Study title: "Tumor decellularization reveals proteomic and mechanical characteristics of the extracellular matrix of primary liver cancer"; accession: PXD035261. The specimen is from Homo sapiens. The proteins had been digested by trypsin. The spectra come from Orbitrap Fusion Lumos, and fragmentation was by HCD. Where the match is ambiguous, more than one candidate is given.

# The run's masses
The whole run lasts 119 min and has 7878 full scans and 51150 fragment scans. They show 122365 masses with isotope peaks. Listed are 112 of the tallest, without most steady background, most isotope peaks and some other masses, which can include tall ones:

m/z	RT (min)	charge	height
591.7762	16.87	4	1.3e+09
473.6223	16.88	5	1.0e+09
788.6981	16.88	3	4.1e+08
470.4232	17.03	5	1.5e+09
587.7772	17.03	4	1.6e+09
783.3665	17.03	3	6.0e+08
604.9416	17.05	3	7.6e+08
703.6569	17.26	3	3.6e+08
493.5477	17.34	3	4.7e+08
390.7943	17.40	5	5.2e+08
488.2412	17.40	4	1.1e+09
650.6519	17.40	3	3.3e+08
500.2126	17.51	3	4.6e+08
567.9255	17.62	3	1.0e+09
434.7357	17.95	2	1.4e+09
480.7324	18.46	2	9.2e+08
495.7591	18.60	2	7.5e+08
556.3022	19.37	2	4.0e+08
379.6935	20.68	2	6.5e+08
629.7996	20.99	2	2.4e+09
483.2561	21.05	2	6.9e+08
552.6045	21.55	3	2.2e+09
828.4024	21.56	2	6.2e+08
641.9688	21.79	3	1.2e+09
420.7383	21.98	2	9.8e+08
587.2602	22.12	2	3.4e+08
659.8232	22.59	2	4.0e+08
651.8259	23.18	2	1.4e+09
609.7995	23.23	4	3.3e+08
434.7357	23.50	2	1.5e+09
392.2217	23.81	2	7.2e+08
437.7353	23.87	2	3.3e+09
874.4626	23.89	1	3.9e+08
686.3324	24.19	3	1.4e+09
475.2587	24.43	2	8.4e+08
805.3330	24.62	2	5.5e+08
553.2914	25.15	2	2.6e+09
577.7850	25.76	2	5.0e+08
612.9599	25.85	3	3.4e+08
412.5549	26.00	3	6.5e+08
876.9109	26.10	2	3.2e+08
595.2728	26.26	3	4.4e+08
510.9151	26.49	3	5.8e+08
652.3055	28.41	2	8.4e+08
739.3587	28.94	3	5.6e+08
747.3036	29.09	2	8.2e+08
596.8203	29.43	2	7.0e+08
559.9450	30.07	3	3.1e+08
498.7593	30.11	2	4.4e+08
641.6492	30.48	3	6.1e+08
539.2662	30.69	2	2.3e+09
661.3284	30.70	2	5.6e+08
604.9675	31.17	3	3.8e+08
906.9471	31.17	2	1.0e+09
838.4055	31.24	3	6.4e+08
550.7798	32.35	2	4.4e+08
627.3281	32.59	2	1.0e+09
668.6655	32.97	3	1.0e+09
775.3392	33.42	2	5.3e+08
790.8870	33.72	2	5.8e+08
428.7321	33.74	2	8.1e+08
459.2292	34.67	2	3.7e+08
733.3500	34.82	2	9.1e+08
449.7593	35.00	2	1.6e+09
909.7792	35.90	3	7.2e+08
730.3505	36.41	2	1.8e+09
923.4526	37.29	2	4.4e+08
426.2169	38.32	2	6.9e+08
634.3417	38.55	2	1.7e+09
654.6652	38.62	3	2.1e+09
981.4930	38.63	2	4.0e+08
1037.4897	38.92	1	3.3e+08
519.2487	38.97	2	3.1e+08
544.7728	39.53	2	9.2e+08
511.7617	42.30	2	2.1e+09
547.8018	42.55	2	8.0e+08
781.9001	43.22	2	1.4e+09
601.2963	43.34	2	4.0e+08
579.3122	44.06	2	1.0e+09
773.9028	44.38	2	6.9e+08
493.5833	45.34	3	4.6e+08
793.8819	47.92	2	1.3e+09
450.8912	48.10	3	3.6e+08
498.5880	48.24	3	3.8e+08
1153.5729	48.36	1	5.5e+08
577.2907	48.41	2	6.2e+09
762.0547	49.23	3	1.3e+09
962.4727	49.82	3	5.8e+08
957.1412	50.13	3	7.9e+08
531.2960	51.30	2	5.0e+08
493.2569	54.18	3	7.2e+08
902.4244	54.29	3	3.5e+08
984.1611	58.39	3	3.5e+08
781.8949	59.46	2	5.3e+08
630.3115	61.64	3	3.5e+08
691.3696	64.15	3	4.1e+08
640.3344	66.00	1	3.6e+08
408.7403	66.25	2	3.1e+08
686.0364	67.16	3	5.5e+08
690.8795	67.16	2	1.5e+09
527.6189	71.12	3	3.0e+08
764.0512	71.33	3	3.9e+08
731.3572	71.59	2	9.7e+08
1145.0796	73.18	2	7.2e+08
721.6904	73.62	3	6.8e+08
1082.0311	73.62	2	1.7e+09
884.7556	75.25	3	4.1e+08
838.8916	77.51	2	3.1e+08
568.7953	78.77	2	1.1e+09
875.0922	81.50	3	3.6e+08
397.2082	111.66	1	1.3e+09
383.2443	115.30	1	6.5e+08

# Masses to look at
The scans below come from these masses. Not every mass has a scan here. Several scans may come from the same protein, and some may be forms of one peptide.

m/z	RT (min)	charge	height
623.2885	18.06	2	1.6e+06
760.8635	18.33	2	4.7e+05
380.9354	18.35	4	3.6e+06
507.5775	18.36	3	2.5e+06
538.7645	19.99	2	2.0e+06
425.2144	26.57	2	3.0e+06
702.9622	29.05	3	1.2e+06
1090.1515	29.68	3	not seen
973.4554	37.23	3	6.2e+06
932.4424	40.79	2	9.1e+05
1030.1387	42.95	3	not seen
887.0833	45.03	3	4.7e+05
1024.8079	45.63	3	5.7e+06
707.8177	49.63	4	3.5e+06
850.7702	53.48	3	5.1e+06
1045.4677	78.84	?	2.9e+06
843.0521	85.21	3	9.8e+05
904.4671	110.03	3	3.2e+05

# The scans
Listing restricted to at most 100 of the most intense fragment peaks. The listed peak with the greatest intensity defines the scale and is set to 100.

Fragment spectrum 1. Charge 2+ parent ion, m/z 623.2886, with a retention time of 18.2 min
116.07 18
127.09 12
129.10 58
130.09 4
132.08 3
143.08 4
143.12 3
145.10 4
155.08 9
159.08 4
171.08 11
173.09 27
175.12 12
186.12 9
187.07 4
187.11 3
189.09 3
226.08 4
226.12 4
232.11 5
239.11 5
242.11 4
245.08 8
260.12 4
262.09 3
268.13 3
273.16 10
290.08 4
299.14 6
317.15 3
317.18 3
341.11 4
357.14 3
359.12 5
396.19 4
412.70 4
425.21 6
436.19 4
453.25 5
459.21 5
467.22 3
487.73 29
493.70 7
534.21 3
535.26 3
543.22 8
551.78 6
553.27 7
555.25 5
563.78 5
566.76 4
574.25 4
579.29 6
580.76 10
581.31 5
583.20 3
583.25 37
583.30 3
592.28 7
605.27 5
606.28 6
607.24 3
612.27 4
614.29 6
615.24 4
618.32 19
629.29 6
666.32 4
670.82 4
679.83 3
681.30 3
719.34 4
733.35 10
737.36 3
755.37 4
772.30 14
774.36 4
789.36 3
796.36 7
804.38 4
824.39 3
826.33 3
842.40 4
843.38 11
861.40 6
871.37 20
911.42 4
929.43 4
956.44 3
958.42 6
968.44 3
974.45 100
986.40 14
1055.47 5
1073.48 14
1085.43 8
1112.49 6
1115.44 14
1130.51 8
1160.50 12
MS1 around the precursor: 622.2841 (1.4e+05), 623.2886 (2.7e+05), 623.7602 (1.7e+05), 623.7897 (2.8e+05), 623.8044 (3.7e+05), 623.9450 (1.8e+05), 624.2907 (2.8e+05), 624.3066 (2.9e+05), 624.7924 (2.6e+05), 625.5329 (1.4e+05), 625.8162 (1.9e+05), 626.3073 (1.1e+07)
Call: HTSVQTTSSGSGP
Match confidence: very strong, 99%
Lower-ranked matches: -
Fragment assignments:
116.07,y1
155.08,y2-H2O
173.09,y2
239.11,b2
242.11,y3-H2O
260.12,y3
299.14,y4-H2O
317.15,y4
412.70,b8-H2O^2+
425.21,b4
535.26,b5-H2O
553.27,b5
574.25,y7-H2O
614.29,p-H2O^2+
737.36,b7-H2O
755.37,b7
824.39,b8-H2O
842.40,b8
911.42,b9-H2O
929.43,b9
968.44,b10-H2O
1055.47,b11-H2O
1073.48,b11
1112.49,b12-H2O
1130.51,b12

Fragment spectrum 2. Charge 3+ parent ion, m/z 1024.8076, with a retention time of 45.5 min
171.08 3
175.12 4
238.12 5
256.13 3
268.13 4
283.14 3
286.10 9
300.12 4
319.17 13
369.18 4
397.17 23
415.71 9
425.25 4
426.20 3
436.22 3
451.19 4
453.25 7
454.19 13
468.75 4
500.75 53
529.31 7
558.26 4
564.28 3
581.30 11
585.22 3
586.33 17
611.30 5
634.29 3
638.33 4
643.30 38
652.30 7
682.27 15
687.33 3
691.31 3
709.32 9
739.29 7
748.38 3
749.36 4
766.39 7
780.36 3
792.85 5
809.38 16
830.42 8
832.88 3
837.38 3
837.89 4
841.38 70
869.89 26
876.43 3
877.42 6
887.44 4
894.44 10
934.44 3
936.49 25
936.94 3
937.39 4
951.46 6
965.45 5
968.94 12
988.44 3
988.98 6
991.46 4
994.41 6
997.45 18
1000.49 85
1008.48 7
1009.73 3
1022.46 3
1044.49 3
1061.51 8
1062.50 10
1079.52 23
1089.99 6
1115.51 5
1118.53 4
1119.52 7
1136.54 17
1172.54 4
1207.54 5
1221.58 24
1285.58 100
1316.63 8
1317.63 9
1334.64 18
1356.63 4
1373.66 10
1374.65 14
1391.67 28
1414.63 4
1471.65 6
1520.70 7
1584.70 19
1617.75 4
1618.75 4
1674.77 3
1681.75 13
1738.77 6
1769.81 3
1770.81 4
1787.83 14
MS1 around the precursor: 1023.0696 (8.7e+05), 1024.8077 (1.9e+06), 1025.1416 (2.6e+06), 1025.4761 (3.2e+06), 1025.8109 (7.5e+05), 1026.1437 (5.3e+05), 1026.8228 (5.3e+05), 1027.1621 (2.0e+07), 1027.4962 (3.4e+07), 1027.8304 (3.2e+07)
Call: GPQGLQGQQGGAGPTGPP(+15.99)GEP(+15.99)GDP(+15.99)GPM(+15.99)GPIGSR
Match confidence: moderate, 70%
Lower-ranked matches: GPQGLQGQQGGAGPTGPP(+15.99)GEP(+15.99)GDP(+15.99)GP(+15.99)MGPIGSR (very weak, 20%)
Fragment assignments, taking the likeliest candidate:
171.08,P(+15.99)G internal
175.12,y1
238.12,GPT-H2O internal
256.13,GPT internal
268.13,GPP(+15.99) internal
283.14,b3
286.10,P(+15.99)GD internal
300.12,P(+15.99)GE internal
319.17,y3
369.18,TGPP(+15.99) internal
397.17,PP(+15.99)GE internal
415.71,y8^2+
425.25,a5
436.22,b5-NH3
453.25,b5
468.75,y10-CH4SO^2+
500.75,y10^2+
529.31,y5
558.26,y11^2+
564.28,b6-NH3
581.30,b6
585.22,P(+15.99)GEP(+15.99)GD internal
586.33,y6
611.30,y13-CH4SO^2+
634.29,y13-H2O^2+
638.33,b7
643.30,y13^2+
748.38,b8-H2O
749.36,b8-NH3
766.39,b8
792.85,y16^2+
809.38,y17-CH4SO^2+
830.42,y8
837.89,y18-CH4SO^2+
841.38,y17^2+
869.89,y18^2+
876.43,b9-H2O
877.42,b9-NH3
887.44,y9
894.44,b9
934.44,b10-NH3
936.49,y10-CH4SO
936.94,y20-CH4SO^2+
951.46,b10
965.45,y21-CH4SO^2+
968.94,y20^2+
988.44,y21-H2O^2+
991.46,b11-NH3
997.45,y21^2+
1000.49,y10
1008.48,b11
1061.51,b12-H2O
1062.50,b12-NH3
1079.52,b12
1089.99,y24^2+
1115.51,y11
1118.53,b13-H2O
1119.52,b13-NH3
1136.54,b13
1172.54,y12
1221.58,y13-CH4SO
1285.58,y13
1316.63,b15-H2O
1317.63,b15-NH3
1334.64,b15
1373.66,b16-H2O
1374.65,b16-NH3
1391.67,b16
1414.63,y14
1471.65,y15
1520.70,y16-CH4SO
1584.70,y16
1617.75,y17-CH4SO
1618.75,y17-CH4SO iso1
1674.77,y18-CH4SO
1681.75,y17
1738.77,y18
1769.81,b20-H2O
1770.81,b20-NH3
1787.83,b20

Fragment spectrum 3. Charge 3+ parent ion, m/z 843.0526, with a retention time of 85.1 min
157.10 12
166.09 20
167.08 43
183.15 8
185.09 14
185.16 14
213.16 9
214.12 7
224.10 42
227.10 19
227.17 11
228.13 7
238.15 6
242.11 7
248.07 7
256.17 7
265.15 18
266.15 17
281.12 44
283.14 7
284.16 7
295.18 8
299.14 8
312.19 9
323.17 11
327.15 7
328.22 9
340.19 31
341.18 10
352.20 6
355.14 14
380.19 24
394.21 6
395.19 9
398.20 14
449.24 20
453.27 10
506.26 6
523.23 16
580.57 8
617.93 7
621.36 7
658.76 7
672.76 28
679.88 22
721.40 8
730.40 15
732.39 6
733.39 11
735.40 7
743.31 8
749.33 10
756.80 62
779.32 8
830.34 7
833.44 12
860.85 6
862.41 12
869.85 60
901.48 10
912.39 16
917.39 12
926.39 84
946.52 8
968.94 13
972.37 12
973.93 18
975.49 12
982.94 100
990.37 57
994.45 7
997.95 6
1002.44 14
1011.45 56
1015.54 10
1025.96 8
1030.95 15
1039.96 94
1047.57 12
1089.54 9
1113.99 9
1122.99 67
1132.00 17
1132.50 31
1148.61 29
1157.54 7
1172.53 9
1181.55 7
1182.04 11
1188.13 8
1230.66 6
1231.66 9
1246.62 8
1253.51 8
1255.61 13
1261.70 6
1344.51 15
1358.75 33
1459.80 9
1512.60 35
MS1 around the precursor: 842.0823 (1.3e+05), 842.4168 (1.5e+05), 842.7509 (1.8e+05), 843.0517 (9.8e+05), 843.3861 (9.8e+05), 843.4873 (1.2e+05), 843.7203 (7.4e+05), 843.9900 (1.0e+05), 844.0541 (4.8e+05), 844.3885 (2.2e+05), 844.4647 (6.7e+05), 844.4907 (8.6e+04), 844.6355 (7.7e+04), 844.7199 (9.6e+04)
Call: SC(+57.02)DKTHTC(+57.02)PPC(+57.02)PAPELLGGPSVF
Match confidence: very strong, 99%
Lower-ranked matches: -
Fragment assignments:
157.10,PS-CO internal
166.09,y1
167.08,PS-H2O internal
185.09,PS internal
224.10,GPS-H2O internal
227.10,PE internal
227.17,LL internal
228.13,LGG internal
242.11,GPS internal
248.07,b2
265.15,y2
266.15,PAP internal
284.16,PSV internal
299.14,GGPS internal
340.19,PEL internal
341.18,GPSV internal
355.14,C(+57.02)PP internal
395.19,PAPE internal
449.24,y4
453.27,PELL internal
506.26,y5
523.23,PPC(+57.02)PA internal
621.36,PAPELL internal
672.76,b11^2+
756.80,b13^2+
830.34,b7
860.85,b15-H2O^2+
869.85,b15^2+
917.39,b16-H2O^2+
926.39,b16^2+
972.37,b8-H2O
973.93,b17-H2O^2+
982.94,b17^2+
990.37,b8
1002.44,b18-H2O^2+
1011.45,b18^2+
1015.54,y10
1030.95,b19-H2O^2+
1039.96,b19^2+
1122.99,b21-H2O^2+
1132.00,b21^2+
1132.50,b21^2+ iso1
1172.53,b22-H2O^2+
1344.51,b11
1512.60,b13

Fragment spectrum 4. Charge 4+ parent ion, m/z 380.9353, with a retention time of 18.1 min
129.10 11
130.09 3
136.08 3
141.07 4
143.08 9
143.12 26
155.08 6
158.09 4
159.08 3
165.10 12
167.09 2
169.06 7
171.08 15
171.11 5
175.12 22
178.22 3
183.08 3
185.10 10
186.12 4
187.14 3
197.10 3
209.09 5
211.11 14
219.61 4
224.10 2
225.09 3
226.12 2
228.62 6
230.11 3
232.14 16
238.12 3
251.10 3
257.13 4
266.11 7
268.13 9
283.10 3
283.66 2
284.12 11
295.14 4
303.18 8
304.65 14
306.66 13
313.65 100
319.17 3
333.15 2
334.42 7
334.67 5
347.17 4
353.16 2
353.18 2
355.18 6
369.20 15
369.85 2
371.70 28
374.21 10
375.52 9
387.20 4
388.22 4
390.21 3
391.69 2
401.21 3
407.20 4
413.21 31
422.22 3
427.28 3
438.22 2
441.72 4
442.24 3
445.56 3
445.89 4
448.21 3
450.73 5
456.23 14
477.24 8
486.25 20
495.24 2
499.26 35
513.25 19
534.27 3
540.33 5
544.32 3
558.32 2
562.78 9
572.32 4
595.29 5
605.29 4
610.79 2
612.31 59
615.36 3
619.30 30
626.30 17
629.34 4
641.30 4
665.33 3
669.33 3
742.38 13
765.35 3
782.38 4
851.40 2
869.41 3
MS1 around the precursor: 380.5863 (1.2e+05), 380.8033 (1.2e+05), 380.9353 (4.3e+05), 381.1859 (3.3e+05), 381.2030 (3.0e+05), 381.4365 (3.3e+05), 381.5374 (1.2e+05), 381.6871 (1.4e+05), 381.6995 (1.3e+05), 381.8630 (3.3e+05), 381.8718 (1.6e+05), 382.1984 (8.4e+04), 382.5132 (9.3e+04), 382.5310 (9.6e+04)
Call: EGPP(+15.99)GLRGDP(+15.99)GSHGR
Match confidence: strong, 90%
Lower-ranked matches: -
Fragment assignments:
143.08,P(+15.99)G-CO internal
143.12,GL-CO internal
155.08,GP internal
158.09,y1-NH3
159.08,a2
169.06,b2-H2O
171.08,P(+15.99)G internal
171.11,GL internal
175.12,y1
185.10,y3^2+
211.11,PP(+15.99) internal
219.61,y4-H2O^2+
228.62,y4^2+
232.14,y2
257.13,y5^2+
266.11,b3-H2O
268.13,GPP(+15.99) internal
284.12,b3
304.65,y6-H2O^2+
313.65,y6^2+
334.42,y13^4+
334.67,y13^4+ iso1
353.18,b7-H2O^2+
369.20,y3
375.52,y11^3+
413.21,y12^3+
438.22,y4-H2O
442.24,LRGD internal
445.56,y13^3+
445.89,y13^3+ iso1
448.21,b9^2+
456.23,y4
495.24,y5-H2O
513.25,y5
534.27,y10^2+
562.78,y11^2+
610.79,y12-NH3^2+
612.31,P(+15.99)GLRGD internal
619.30,y12^2+
626.30,y6

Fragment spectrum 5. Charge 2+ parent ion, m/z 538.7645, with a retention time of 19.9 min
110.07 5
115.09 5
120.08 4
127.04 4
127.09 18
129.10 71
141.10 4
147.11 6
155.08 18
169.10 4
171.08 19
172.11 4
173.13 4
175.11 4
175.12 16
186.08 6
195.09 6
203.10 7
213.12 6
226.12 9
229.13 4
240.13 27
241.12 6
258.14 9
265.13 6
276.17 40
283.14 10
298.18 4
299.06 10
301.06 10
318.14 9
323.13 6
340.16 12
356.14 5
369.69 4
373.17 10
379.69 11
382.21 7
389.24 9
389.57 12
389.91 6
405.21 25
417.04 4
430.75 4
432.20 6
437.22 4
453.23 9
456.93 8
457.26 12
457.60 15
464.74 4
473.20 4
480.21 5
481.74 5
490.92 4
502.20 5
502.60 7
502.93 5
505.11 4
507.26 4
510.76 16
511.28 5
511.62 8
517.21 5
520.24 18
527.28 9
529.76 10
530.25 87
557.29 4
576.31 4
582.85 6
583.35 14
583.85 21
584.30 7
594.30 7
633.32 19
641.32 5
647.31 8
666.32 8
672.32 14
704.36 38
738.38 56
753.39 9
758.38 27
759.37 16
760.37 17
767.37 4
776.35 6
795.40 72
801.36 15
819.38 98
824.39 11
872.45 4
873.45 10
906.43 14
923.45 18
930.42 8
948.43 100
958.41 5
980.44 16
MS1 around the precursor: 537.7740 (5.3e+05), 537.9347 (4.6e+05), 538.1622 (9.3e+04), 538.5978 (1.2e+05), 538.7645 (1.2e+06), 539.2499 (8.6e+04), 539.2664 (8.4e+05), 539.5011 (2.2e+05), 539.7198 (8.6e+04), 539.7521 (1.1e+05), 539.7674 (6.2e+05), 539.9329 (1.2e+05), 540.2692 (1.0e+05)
Call: KEDALN(+0.98)ETR
Match confidence: very strong, 99%
Lower-ranked matches: -
Fragment assignments:
175.12,y1
240.13,b2-H2O
241.12,b2-NH3
258.14,b2
276.17,y2
356.14,b3-NH3
373.17,b3
405.21,y3
520.24,y4
529.76,p-H2O^2+
530.25,p-NH3^2+
557.29,b5
633.32,y5
672.32,b6
704.36,y6
801.36,b7
819.38,y7
930.42,y8-H2O
948.43,y8

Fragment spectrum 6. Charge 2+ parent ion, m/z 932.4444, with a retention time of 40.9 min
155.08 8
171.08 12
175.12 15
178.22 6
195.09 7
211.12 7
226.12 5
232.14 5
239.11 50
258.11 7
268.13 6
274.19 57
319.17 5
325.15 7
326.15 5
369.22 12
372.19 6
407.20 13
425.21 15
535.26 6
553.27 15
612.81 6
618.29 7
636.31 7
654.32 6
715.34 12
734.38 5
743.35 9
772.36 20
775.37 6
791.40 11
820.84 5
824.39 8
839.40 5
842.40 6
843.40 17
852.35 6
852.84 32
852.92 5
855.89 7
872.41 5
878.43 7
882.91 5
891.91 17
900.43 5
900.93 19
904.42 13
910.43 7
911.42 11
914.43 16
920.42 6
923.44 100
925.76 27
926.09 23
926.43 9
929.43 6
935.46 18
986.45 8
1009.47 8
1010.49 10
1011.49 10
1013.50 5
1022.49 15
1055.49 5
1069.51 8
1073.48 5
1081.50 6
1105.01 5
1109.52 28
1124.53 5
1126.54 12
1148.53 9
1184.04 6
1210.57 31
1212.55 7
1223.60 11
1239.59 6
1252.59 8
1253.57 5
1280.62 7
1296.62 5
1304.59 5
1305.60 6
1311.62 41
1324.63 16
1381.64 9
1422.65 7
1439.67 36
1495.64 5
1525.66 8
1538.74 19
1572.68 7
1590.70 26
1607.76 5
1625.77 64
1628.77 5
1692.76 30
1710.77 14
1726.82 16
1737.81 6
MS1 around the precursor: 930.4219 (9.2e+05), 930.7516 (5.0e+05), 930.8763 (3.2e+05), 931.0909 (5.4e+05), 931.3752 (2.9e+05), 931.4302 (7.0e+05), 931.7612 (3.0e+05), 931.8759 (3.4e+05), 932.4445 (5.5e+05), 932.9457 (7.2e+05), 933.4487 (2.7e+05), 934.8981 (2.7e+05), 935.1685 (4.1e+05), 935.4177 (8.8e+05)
Compared with scan 1, this peptide measures about 618.31 Da heavier. Recurring here: that scan's b2, b4, b5, b8, b9 and b11. Moved by the same mass: that scan's y1 to 734.38 (y6 here), y2 to 791.40 (y7 here), y3 to 878.43 (y8 here), y4 to 935.46 (y9 here).
Call: HTSVQTTSSGSGPFTDVR
Match confidence: very strong, 99%
Lower-ranked matches: -
Fragment assignments:
155.08,GP internal
175.12,y1
211.12,a2
239.11,b2
274.19,y2
326.15,b3
372.19,y3-NH3
407.20,b4-H2O
425.21,b4
535.26,b5-H2O
553.27,b5
636.31,b6-H2O
654.32,b6
734.38,y6
791.40,y7
824.39,b8-H2O
842.40,b8
878.43,y8
911.42,b9-H2O
923.44,p-H2O^2+
929.43,b9
935.46,y9
986.45,b10
1022.49,y10
1073.48,b11
1109.52,y11
1210.57,y12
1311.62,y13
1422.65,y14-NH3
1439.67,y14
1538.74,y15
1572.68,b16-H2O
1590.70,b16
1607.76,y16-H2O
1625.77,y16
1726.82,y17

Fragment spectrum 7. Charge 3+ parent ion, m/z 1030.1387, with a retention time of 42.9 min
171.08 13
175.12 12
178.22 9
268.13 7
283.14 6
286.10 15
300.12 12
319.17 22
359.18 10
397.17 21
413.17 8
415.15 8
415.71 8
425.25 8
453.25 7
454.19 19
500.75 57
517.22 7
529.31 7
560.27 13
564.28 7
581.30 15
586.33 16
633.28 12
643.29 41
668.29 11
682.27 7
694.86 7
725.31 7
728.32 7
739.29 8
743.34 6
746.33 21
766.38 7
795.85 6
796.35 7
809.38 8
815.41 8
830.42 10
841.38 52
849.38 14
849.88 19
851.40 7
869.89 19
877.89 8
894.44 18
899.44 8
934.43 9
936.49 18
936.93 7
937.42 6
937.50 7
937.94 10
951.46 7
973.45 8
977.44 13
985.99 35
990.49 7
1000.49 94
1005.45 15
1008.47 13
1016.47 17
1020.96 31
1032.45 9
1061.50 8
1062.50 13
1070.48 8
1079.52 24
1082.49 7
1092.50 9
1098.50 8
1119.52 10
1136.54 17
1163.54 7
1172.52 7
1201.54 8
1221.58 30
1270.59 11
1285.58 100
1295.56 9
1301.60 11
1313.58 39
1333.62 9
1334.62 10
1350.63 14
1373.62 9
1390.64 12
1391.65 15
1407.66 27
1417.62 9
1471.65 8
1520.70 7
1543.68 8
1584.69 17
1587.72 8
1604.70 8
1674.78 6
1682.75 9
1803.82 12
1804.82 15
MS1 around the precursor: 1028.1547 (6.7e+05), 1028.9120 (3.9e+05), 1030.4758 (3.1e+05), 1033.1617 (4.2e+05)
Call: GPQGLQGQQGGAGP(+15.99)TGPP(+15.99)GEP(+15.99)GDP(+15.99)GPM(+15.99)GPIGSR
Match confidence: weak, 50%
Lower-ranked matches: GPQGLQGQQGGAGP(+15.99)TGPP(+15.99)GEP(+15.99)GDP(+15.99)GP(+15.99)MGPIGSR (very weak, 20%)
Fragment assignments, taking the likeliest candidate:
171.08,GP(+15.99) internal
175.12,y1
268.13,GPP(+15.99) internal
283.14,b3
286.10,P(+15.99)GD internal
300.12,P(+15.99)GE internal
319.17,y3
397.17,PP(+15.99)GE internal
413.17,P(+15.99)GEP(+15.99) internal
415.15,EP(+15.99)GD internal
415.71,y8^2+
425.25,a5
453.25,b5
500.75,y10^2+
529.31,y5
564.28,b6-NH3
581.30,b6
586.33,y6
643.29,y13^2+
766.38,b8
809.38,y17-CH4SO^2+
830.42,y8
841.38,y17^2+
869.89,y18^2+
894.44,b9
934.43,b10-NH3
936.49,y10-CH4SO
951.46,b10
1000.49,y10
1005.45,y21^2+
1032.45,y22-NH3^2+
1061.50,b12-H2O
1062.50,b12-NH3
1079.52,b12
1098.50,y11-NH3
1119.52,b13-NH3
1136.54,b13
1221.58,y13-CH4SO
1285.58,y13
1333.62,b15-NH3
1334.62,b15-NH3 iso1
1350.63,b15
1390.64,b16-NH3
1391.65,b16-NH3 iso1
1407.66,b16
1471.65,y15
1520.70,y16-CH4SO
1584.69,y16
1674.78,b19
1803.82,b20
1804.82,b20 iso1

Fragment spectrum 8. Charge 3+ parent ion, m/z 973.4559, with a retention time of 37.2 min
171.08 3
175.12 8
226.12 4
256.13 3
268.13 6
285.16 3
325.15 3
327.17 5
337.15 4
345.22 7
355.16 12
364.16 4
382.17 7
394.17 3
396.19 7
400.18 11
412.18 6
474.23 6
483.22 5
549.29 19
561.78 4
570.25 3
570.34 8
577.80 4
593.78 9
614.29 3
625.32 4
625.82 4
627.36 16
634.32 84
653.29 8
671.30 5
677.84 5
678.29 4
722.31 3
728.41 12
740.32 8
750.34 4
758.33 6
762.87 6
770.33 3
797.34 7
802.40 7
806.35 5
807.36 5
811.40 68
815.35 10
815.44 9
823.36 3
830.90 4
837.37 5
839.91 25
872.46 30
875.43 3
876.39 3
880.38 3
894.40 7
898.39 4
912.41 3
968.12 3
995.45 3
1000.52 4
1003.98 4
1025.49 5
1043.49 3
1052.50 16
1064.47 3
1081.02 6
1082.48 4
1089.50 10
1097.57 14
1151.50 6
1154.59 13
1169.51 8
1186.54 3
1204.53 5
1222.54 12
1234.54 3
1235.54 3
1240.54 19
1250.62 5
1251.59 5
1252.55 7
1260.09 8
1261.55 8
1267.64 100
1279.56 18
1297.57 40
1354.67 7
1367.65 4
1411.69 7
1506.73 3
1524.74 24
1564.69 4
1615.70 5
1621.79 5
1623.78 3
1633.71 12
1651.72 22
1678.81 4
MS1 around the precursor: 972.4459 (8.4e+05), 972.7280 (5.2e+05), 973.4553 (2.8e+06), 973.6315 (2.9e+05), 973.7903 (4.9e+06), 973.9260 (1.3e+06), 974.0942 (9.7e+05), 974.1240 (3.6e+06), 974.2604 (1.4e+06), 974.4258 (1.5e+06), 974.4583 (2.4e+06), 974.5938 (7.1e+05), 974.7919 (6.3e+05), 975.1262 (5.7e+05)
Call: GPTGSP(+15.99)GTSGPP(+15.99)GSAGPP(+15.99)GSP(+15.99)GPQGSTGPQGIR
Match confidence: moderate, 75%
Lower-ranked matches: -
Fragment assignments:
171.08,P(+15.99)G internal
175.12,y1
226.12,PQ internal
256.13,b3
268.13,GPP(+15.99) internal
325.15,GPP(+15.99)G internal
345.22,y3
355.16,SGPP(+15.99) internal
382.17,b5-H2O
396.19,P(+15.99)GPQ internal
400.18,b5
483.22,PP(+15.99)GSAG internal
549.29,y11^2+
570.25,b7
570.34,y5
577.80,y12^2+
625.32,y13-H2O^2+
625.82,y13-NH3^2+
627.36,y6
634.32,y13^2+
653.29,b8-H2O
671.30,b8
677.84,y14^2+
728.41,y7
740.32,b9-H2O
758.33,b9
762.87,y16^2+
797.34,b10-H2O
802.40,y17-H2O^2+
811.40,y17^2+
815.35,b10
815.44,y8
830.90,y18-H2O^2+
839.91,y18^2+
872.46,y9
875.43,y19^2+
894.40,b11-H2O
912.41,b11
1000.52,y10
1003.98,y22^2+
1052.50,y23^2+
1064.47,b13-H2O
1081.02,y24^2+
1082.48,b13
1097.57,y11
1151.50,b14-H2O
1154.59,y12
1169.51,b14
1222.54,b15-H2O
1240.54,b15
1250.62,y13-NH3
1260.09,y28^2+
1267.64,y13
1279.56,b16-H2O
1297.57,b16
1354.67,y14
1411.69,y15
1506.73,y16-H2O
1524.74,y16
1564.69,b19
1621.79,y17
1633.71,b20-H2O
1651.72,b20
1678.81,y18

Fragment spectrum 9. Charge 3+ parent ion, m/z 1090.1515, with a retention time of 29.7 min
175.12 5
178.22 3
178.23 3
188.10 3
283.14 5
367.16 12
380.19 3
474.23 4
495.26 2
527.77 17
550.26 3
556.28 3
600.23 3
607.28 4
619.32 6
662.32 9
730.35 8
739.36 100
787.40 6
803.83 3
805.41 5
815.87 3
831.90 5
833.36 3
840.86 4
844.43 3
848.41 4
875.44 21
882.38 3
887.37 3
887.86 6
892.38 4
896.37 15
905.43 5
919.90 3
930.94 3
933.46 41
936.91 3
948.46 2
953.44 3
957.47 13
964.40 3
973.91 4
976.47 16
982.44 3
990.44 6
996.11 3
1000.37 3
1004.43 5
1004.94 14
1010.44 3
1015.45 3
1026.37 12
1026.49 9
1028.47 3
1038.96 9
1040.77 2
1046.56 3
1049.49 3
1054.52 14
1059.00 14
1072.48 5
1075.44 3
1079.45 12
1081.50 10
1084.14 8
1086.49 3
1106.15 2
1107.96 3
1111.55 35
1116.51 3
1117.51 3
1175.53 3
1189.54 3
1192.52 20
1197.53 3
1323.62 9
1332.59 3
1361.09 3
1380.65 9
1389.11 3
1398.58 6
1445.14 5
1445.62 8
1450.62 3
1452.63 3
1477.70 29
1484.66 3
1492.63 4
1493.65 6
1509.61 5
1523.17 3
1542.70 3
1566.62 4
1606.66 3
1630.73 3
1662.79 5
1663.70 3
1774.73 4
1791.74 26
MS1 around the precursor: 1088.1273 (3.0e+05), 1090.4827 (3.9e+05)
Call: GPAGPP(+15.99)GGP(+15.99)GDKGDP(+15.99)GEDGQPGPDGPP(+15.99)GPAGTTGQR
Match confidence: moderate, 70%
Lower-ranked matches: -
Fragment assignments:
175.12,y1
283.14,b4
367.16,PGPD internal
380.19,b5
527.77,y11^2+
550.26,b7
556.28,y12^2+
607.28,b8
619.32,y6
662.32,y14^2+
730.35,y16-H2O^2+
739.36,y16^2+
787.40,y8
803.83,b18^2+
831.90,y18^2+
844.43,y9
887.37,b20-H2O^2+
887.86,b20-NH3^2+
892.38,b11
896.37,b20^2+
957.47,y10
964.40,b22-H2O^2+
982.44,y21^2+
1038.96,y22^2+
1054.52,y11
1079.45,b24^2+
1084.14,p-H2O^3+
1107.96,b25^2+
1111.55,y12
1192.52,b14
1323.62,y14
1380.65,y15
1445.14,y31^2+
1477.70,y16
1484.66,y32-H2O^2+
1493.65,y32^2+
1606.66,b18
1662.79,y18
1663.70,b19
1774.73,b20-NH3
1791.74,b20

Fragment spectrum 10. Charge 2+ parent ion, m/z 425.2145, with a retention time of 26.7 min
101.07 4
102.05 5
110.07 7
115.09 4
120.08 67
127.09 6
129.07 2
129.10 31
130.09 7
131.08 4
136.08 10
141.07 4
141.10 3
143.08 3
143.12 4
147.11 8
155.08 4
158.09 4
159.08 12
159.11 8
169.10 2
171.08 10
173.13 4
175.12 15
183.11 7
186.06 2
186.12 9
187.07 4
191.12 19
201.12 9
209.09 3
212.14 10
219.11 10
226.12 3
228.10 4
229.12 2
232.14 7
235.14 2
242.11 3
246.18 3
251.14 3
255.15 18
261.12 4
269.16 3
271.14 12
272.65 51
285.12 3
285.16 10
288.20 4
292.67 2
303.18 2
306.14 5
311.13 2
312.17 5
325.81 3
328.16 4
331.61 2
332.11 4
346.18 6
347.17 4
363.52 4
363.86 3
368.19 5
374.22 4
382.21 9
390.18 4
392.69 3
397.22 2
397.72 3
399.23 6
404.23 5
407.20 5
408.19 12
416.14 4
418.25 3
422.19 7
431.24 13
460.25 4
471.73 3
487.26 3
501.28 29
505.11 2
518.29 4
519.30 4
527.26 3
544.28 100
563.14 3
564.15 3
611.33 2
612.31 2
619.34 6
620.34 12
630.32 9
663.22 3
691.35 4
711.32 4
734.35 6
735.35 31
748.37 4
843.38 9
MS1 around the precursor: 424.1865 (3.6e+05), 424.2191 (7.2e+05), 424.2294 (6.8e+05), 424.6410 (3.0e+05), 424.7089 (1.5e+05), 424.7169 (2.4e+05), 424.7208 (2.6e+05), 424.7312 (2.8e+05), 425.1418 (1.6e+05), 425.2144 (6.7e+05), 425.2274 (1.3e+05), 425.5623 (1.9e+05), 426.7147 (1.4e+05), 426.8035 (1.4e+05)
Call: TGFPGSAGR
Match confidence: very strong, 99%
Lower-ranked matches: -
Fragment assignments:
120.08,F immonium
131.08,a2
141.07,b2-H2O
158.09,y1-NH3
159.08,b2
175.12,y1
232.14,y2
242.11,PGS internal
272.65,y6^2+
303.18,y3
306.14,b3
346.18,y7^2+
527.26,y6-NH3
544.28,y6
691.35,y7
748.37,y8

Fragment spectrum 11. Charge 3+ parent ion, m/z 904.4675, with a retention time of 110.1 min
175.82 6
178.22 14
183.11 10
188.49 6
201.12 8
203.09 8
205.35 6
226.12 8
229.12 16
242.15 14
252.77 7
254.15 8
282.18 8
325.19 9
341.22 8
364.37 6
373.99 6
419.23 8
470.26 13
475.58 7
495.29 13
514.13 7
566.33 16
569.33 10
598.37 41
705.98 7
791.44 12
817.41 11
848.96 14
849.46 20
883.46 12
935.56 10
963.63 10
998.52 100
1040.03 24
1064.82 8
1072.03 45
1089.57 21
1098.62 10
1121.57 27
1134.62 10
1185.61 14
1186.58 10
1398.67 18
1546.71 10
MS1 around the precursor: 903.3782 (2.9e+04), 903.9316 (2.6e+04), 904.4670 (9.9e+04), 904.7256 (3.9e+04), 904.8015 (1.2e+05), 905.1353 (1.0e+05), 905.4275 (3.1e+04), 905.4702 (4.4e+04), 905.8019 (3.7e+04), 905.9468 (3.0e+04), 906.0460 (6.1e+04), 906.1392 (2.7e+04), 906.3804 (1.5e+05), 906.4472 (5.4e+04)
Call: EVLQVM(+15.99)PSDSFFFSIVRDPAALAR
Match confidence: strong, 90%
Lower-ranked matches: -
Fragment assignments:
201.12,a2
229.12,b2
242.15,LQ internal
341.22,VLQ internal
470.26,b4
569.33,b5
598.37,y6
848.96,y15^2+
849.46,y15^2+ iso1
998.52,y18^2+
1040.03,y19-CH4SO^2+
1072.03,y19^2+
1089.57,y20-CH4SO^2+
1121.57,y20^2+
1185.61,y21^2+

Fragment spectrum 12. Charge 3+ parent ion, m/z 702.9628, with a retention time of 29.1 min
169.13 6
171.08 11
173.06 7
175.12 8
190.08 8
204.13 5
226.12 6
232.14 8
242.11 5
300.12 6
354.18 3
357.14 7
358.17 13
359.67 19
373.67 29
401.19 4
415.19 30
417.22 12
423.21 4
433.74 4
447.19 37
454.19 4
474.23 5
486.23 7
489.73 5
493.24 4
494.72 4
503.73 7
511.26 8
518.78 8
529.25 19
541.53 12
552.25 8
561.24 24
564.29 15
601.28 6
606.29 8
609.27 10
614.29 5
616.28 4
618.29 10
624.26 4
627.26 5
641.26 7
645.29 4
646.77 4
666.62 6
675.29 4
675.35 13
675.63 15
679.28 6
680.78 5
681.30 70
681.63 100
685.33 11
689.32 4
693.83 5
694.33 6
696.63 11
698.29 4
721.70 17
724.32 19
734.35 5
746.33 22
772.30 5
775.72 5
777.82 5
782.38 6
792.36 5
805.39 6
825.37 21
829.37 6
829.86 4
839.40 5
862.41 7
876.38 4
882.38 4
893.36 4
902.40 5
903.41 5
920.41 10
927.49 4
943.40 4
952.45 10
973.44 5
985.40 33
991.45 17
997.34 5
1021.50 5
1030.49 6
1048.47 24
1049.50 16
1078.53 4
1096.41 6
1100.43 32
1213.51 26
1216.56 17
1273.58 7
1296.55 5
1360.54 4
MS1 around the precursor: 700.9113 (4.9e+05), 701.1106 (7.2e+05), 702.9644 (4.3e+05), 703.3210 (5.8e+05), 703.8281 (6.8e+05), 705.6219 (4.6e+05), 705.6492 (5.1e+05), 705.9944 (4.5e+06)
Call: RHEEGHM(+15.99)LN(+0.98)C(+57.02)TC(+57.02)FGQGR at M+1
Match confidence: strong, 90%
Lower-ranked matches: -
Fragment assignments:
175.12,y1
232.14,y2
373.67,b6^2+
417.22,y4
423.21,b3
447.19,b7^2+
494.72,b8-H2O^2+
503.73,b8^2+
552.25,b4
561.24,b9^2+
564.29,y5
609.27,b5
641.26,b10^2+
680.78,y11^2+
681.30,p-CH4SO^3+
681.63,p-CH4SO^3+ iso1
696.63,p-H2O^3+
724.32,y6
746.33,b6
777.82,y13^2+
825.37,y7
829.37,b7-CH4SO
893.36,b7
985.40,y8
1100.43,y9
1213.51,y10
1296.55,y11-CH4SO
1360.54,y11

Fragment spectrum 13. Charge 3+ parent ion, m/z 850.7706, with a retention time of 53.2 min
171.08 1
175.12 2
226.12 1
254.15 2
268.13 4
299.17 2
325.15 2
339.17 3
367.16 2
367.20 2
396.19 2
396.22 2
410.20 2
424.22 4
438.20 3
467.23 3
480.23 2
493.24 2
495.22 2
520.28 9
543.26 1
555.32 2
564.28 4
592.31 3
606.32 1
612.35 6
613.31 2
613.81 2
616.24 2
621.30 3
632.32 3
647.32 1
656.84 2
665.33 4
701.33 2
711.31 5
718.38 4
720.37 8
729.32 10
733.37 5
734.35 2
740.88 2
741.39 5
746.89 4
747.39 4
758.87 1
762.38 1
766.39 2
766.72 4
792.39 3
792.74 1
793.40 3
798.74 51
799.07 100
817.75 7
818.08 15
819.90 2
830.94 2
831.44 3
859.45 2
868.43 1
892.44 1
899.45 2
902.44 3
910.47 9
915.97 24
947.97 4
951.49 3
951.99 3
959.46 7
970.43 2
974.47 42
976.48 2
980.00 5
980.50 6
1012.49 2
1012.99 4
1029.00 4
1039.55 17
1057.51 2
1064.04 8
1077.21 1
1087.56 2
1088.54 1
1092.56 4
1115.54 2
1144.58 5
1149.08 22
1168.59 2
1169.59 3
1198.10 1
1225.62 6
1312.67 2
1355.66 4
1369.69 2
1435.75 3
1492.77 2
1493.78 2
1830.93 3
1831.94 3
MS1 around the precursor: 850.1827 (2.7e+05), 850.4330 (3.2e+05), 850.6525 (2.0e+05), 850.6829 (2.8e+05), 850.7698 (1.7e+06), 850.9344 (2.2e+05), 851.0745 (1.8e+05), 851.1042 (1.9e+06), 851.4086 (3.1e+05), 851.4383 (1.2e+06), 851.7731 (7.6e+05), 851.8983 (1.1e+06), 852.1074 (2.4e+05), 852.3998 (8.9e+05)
Call: VGPP(+15.99)GPAGAP(+15.99)GPAGPLGEP(+15.99)GKEGPP(+15.99)GLR
Match confidence: moderate, 70%
Lower-ranked matches: -
Fragment assignments:
175.12,y1
226.12,GPA internal
254.15,b3
268.13,GPP(+15.99) internal
299.17,P(+15.99)GK internal
325.15,GPP(+15.99)G internal
339.17,P(+15.99)GPA internal
367.20,b4
396.19,P(+15.99)GPAG internal
396.22,a5
410.20,PAGAP(+15.99) internal
424.22,b5
467.23,P(+15.99)GPAGA internal
493.24,PP(+15.99)GPAG internal
520.28,y10^2+
555.32,y5
592.31,b7
612.35,y6
613.31,y12^2+
613.81,y12^2+ iso1
718.38,y14^2+
720.37,b9
741.39,y7
746.89,y15^2+
747.39,y15^2+ iso1
766.39,y25^3+
766.72,y25^3+ iso1
798.74,y26^3+
799.07,y26^3+ iso1
817.75,y27^3+
818.08,y27^3+ iso1
830.94,y17^2+
831.44,y17^2+ iso1
859.45,y18^2+
915.97,y19^2+
951.49,y20^2+
951.99,y20^2+ iso1
980.00,y21^2+
980.50,y21^2+ iso1
1039.55,y10
1064.04,y23^2+
1087.56,a14
1092.56,y24^2+
1115.54,b14
1149.08,y25^2+
1168.59,y11
1169.59,y11 iso1
1225.62,y12
1435.75,y14
1492.77,y15
1493.78,y15 iso1
1830.93,y19
1831.94,y19 iso1

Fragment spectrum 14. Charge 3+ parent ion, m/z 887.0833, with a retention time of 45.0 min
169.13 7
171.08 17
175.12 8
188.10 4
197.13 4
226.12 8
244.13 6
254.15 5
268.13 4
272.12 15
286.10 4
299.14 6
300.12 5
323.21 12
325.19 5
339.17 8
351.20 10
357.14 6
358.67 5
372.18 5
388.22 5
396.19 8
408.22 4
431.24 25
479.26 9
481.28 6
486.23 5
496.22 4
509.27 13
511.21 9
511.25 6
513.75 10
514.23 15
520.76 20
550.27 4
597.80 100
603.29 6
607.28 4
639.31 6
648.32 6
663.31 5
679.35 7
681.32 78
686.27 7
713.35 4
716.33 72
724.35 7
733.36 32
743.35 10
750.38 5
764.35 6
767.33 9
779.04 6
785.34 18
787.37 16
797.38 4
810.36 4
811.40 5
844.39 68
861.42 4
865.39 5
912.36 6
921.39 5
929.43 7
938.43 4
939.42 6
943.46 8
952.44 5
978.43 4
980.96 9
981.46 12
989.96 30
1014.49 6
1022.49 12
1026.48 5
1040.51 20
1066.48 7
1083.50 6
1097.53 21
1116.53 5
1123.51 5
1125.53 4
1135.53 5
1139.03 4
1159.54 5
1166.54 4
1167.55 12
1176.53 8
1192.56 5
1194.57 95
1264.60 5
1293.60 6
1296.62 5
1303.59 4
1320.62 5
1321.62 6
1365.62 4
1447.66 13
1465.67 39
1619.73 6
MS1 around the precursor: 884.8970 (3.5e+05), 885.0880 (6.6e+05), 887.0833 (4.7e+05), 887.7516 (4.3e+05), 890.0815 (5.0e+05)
Call: GDP(+15.99)GPAGLP(+15.99)GSQGAP(+15.99)GTPGPVGAP(+15.99)GDAGQR
Match confidence: moderate, 70%
Lower-ranked matches: -
Fragment assignments:
169.13,PV-CO internal
171.08,P(+15.99)G internal
175.12,y1
197.13,PV internal
226.12,GPA internal
254.15,GPV internal
268.13,P(+15.99)GP internal
272.12,P(+15.99)GT internal
286.10,b3
299.14,GAP(+15.99)G internal
325.19,PVGA internal
339.17,P(+15.99)GPA internal
351.20,PGPV internal
357.14,AP(+15.99)GD internal
358.67,y7^2+
396.19,P(+15.99)GPAG internal
408.22,PGPVG internal
431.24,y4
479.26,PGPVGA internal
509.27,P(+15.99)GPAGL internal
511.21,b6
514.23,P(+15.99)GSQGA internal
520.76,y11^2+
597.80,y13^2+
603.29,y6
639.31,y14-H2O^2+
648.32,y14^2+
663.31,b8-H2O
681.32,b8
716.33,y7
724.35,y16-H2O^2+
733.36,y16^2+
787.37,y8
797.38,y18^2+
844.39,y9
861.42,y19^2+
938.43,b11
943.46,y10
980.96,y22-H2O^2+
981.46,y22-NH3^2+
989.96,y22^2+
1040.51,y11
1066.48,b12
1097.53,y12
1123.51,b13
1176.53,b14-H2O
1447.66,b17-H2O
1619.73,b19

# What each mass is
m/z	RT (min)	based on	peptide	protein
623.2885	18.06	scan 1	HTSVQTTSSGSGP	FN1
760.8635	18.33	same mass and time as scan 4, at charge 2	EGPP(+15.99)GLRGDP(+15.99)GSHGR	COL5A2
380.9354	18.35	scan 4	EGPP(+15.99)GLRGDP(+15.99)GSHGR	COL5A2
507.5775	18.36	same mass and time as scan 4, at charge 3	EGPP(+15.99)GLRGDP(+15.99)GSHGR	COL5A2
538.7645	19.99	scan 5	KEDALN(+0.98)ETR	CLU
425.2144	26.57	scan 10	TGFPGSAGR	COL5A2
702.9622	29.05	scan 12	RHEEGHM(+15.99)LN(+0.98)C(+57.02)TC(+57.02)FGQGR at M+1	FN1
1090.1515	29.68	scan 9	GPAGPP(+15.99)GGP(+15.99)GDKGDP(+15.99)GEDGQPGPDGPP(+15.99)GPAGTTGQR (uncertain)	COL5A2, if the peptide is right
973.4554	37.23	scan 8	GPTGSP(+15.99)GTSGPP(+15.99)GSAGPP(+15.99)GSP(+15.99)GPQGSTGPQGIR (uncertain)	COL5A2, if the peptide is right
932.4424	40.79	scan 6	HTSVQTTSSGSGPFTDVR	FN1
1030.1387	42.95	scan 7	GPQGLQGQQGGAGP(+15.99)TGPP(+15.99)GEP(+15.99)GDP(+15.99)GPM(+15.99)GPIGSR (uncertain)	COL5A2, if the peptide is right
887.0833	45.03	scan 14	GDP(+15.99)GPAGLP(+15.99)GSQGAP(+15.99)GTPGPVGAP(+15.99)GDAGQR (uncertain)	COL5A2, if the peptide is right
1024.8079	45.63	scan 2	GPQGLQGQQGGAGPTGPP(+15.99)GEP(+15.99)GDP(+15.99)GPM(+15.99)GPIGSR (site uncertain)	COL5A2
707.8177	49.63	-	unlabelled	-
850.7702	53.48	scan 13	VGPP(+15.99)GPAGAP(+15.99)GPAGPLGEP(+15.99)GKEGPP(+15.99)GLR (uncertain)	COL5A2, if the peptide is right
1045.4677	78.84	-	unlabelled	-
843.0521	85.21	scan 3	SC(+57.02)DKTHTC(+57.02)PPC(+57.02)PAPELLGGPSVF	Immunoglobulin gamma-1 heavy chain (P0DOX5) (or a close relative)
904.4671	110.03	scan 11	EVLQVM(+15.99)PSDSFFFSIVRDPAALAR	GAL3ST4

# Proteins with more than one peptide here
- Scans 1, 6 and 12: 3 peptides of Fibronectin (FN1, P02751). These scans cover residues 273-290 and 534-550 of its 2477 residues.
- Scans 2, 4 and 10: 3 peptides of Collagen alpha-2(V) chain (COL5A2, P05997). These scans cover residues 222-254, 908-916 and 938-952 of its 1499 residues. Scans 7, 8, 9, 13 and 14 may belong here too.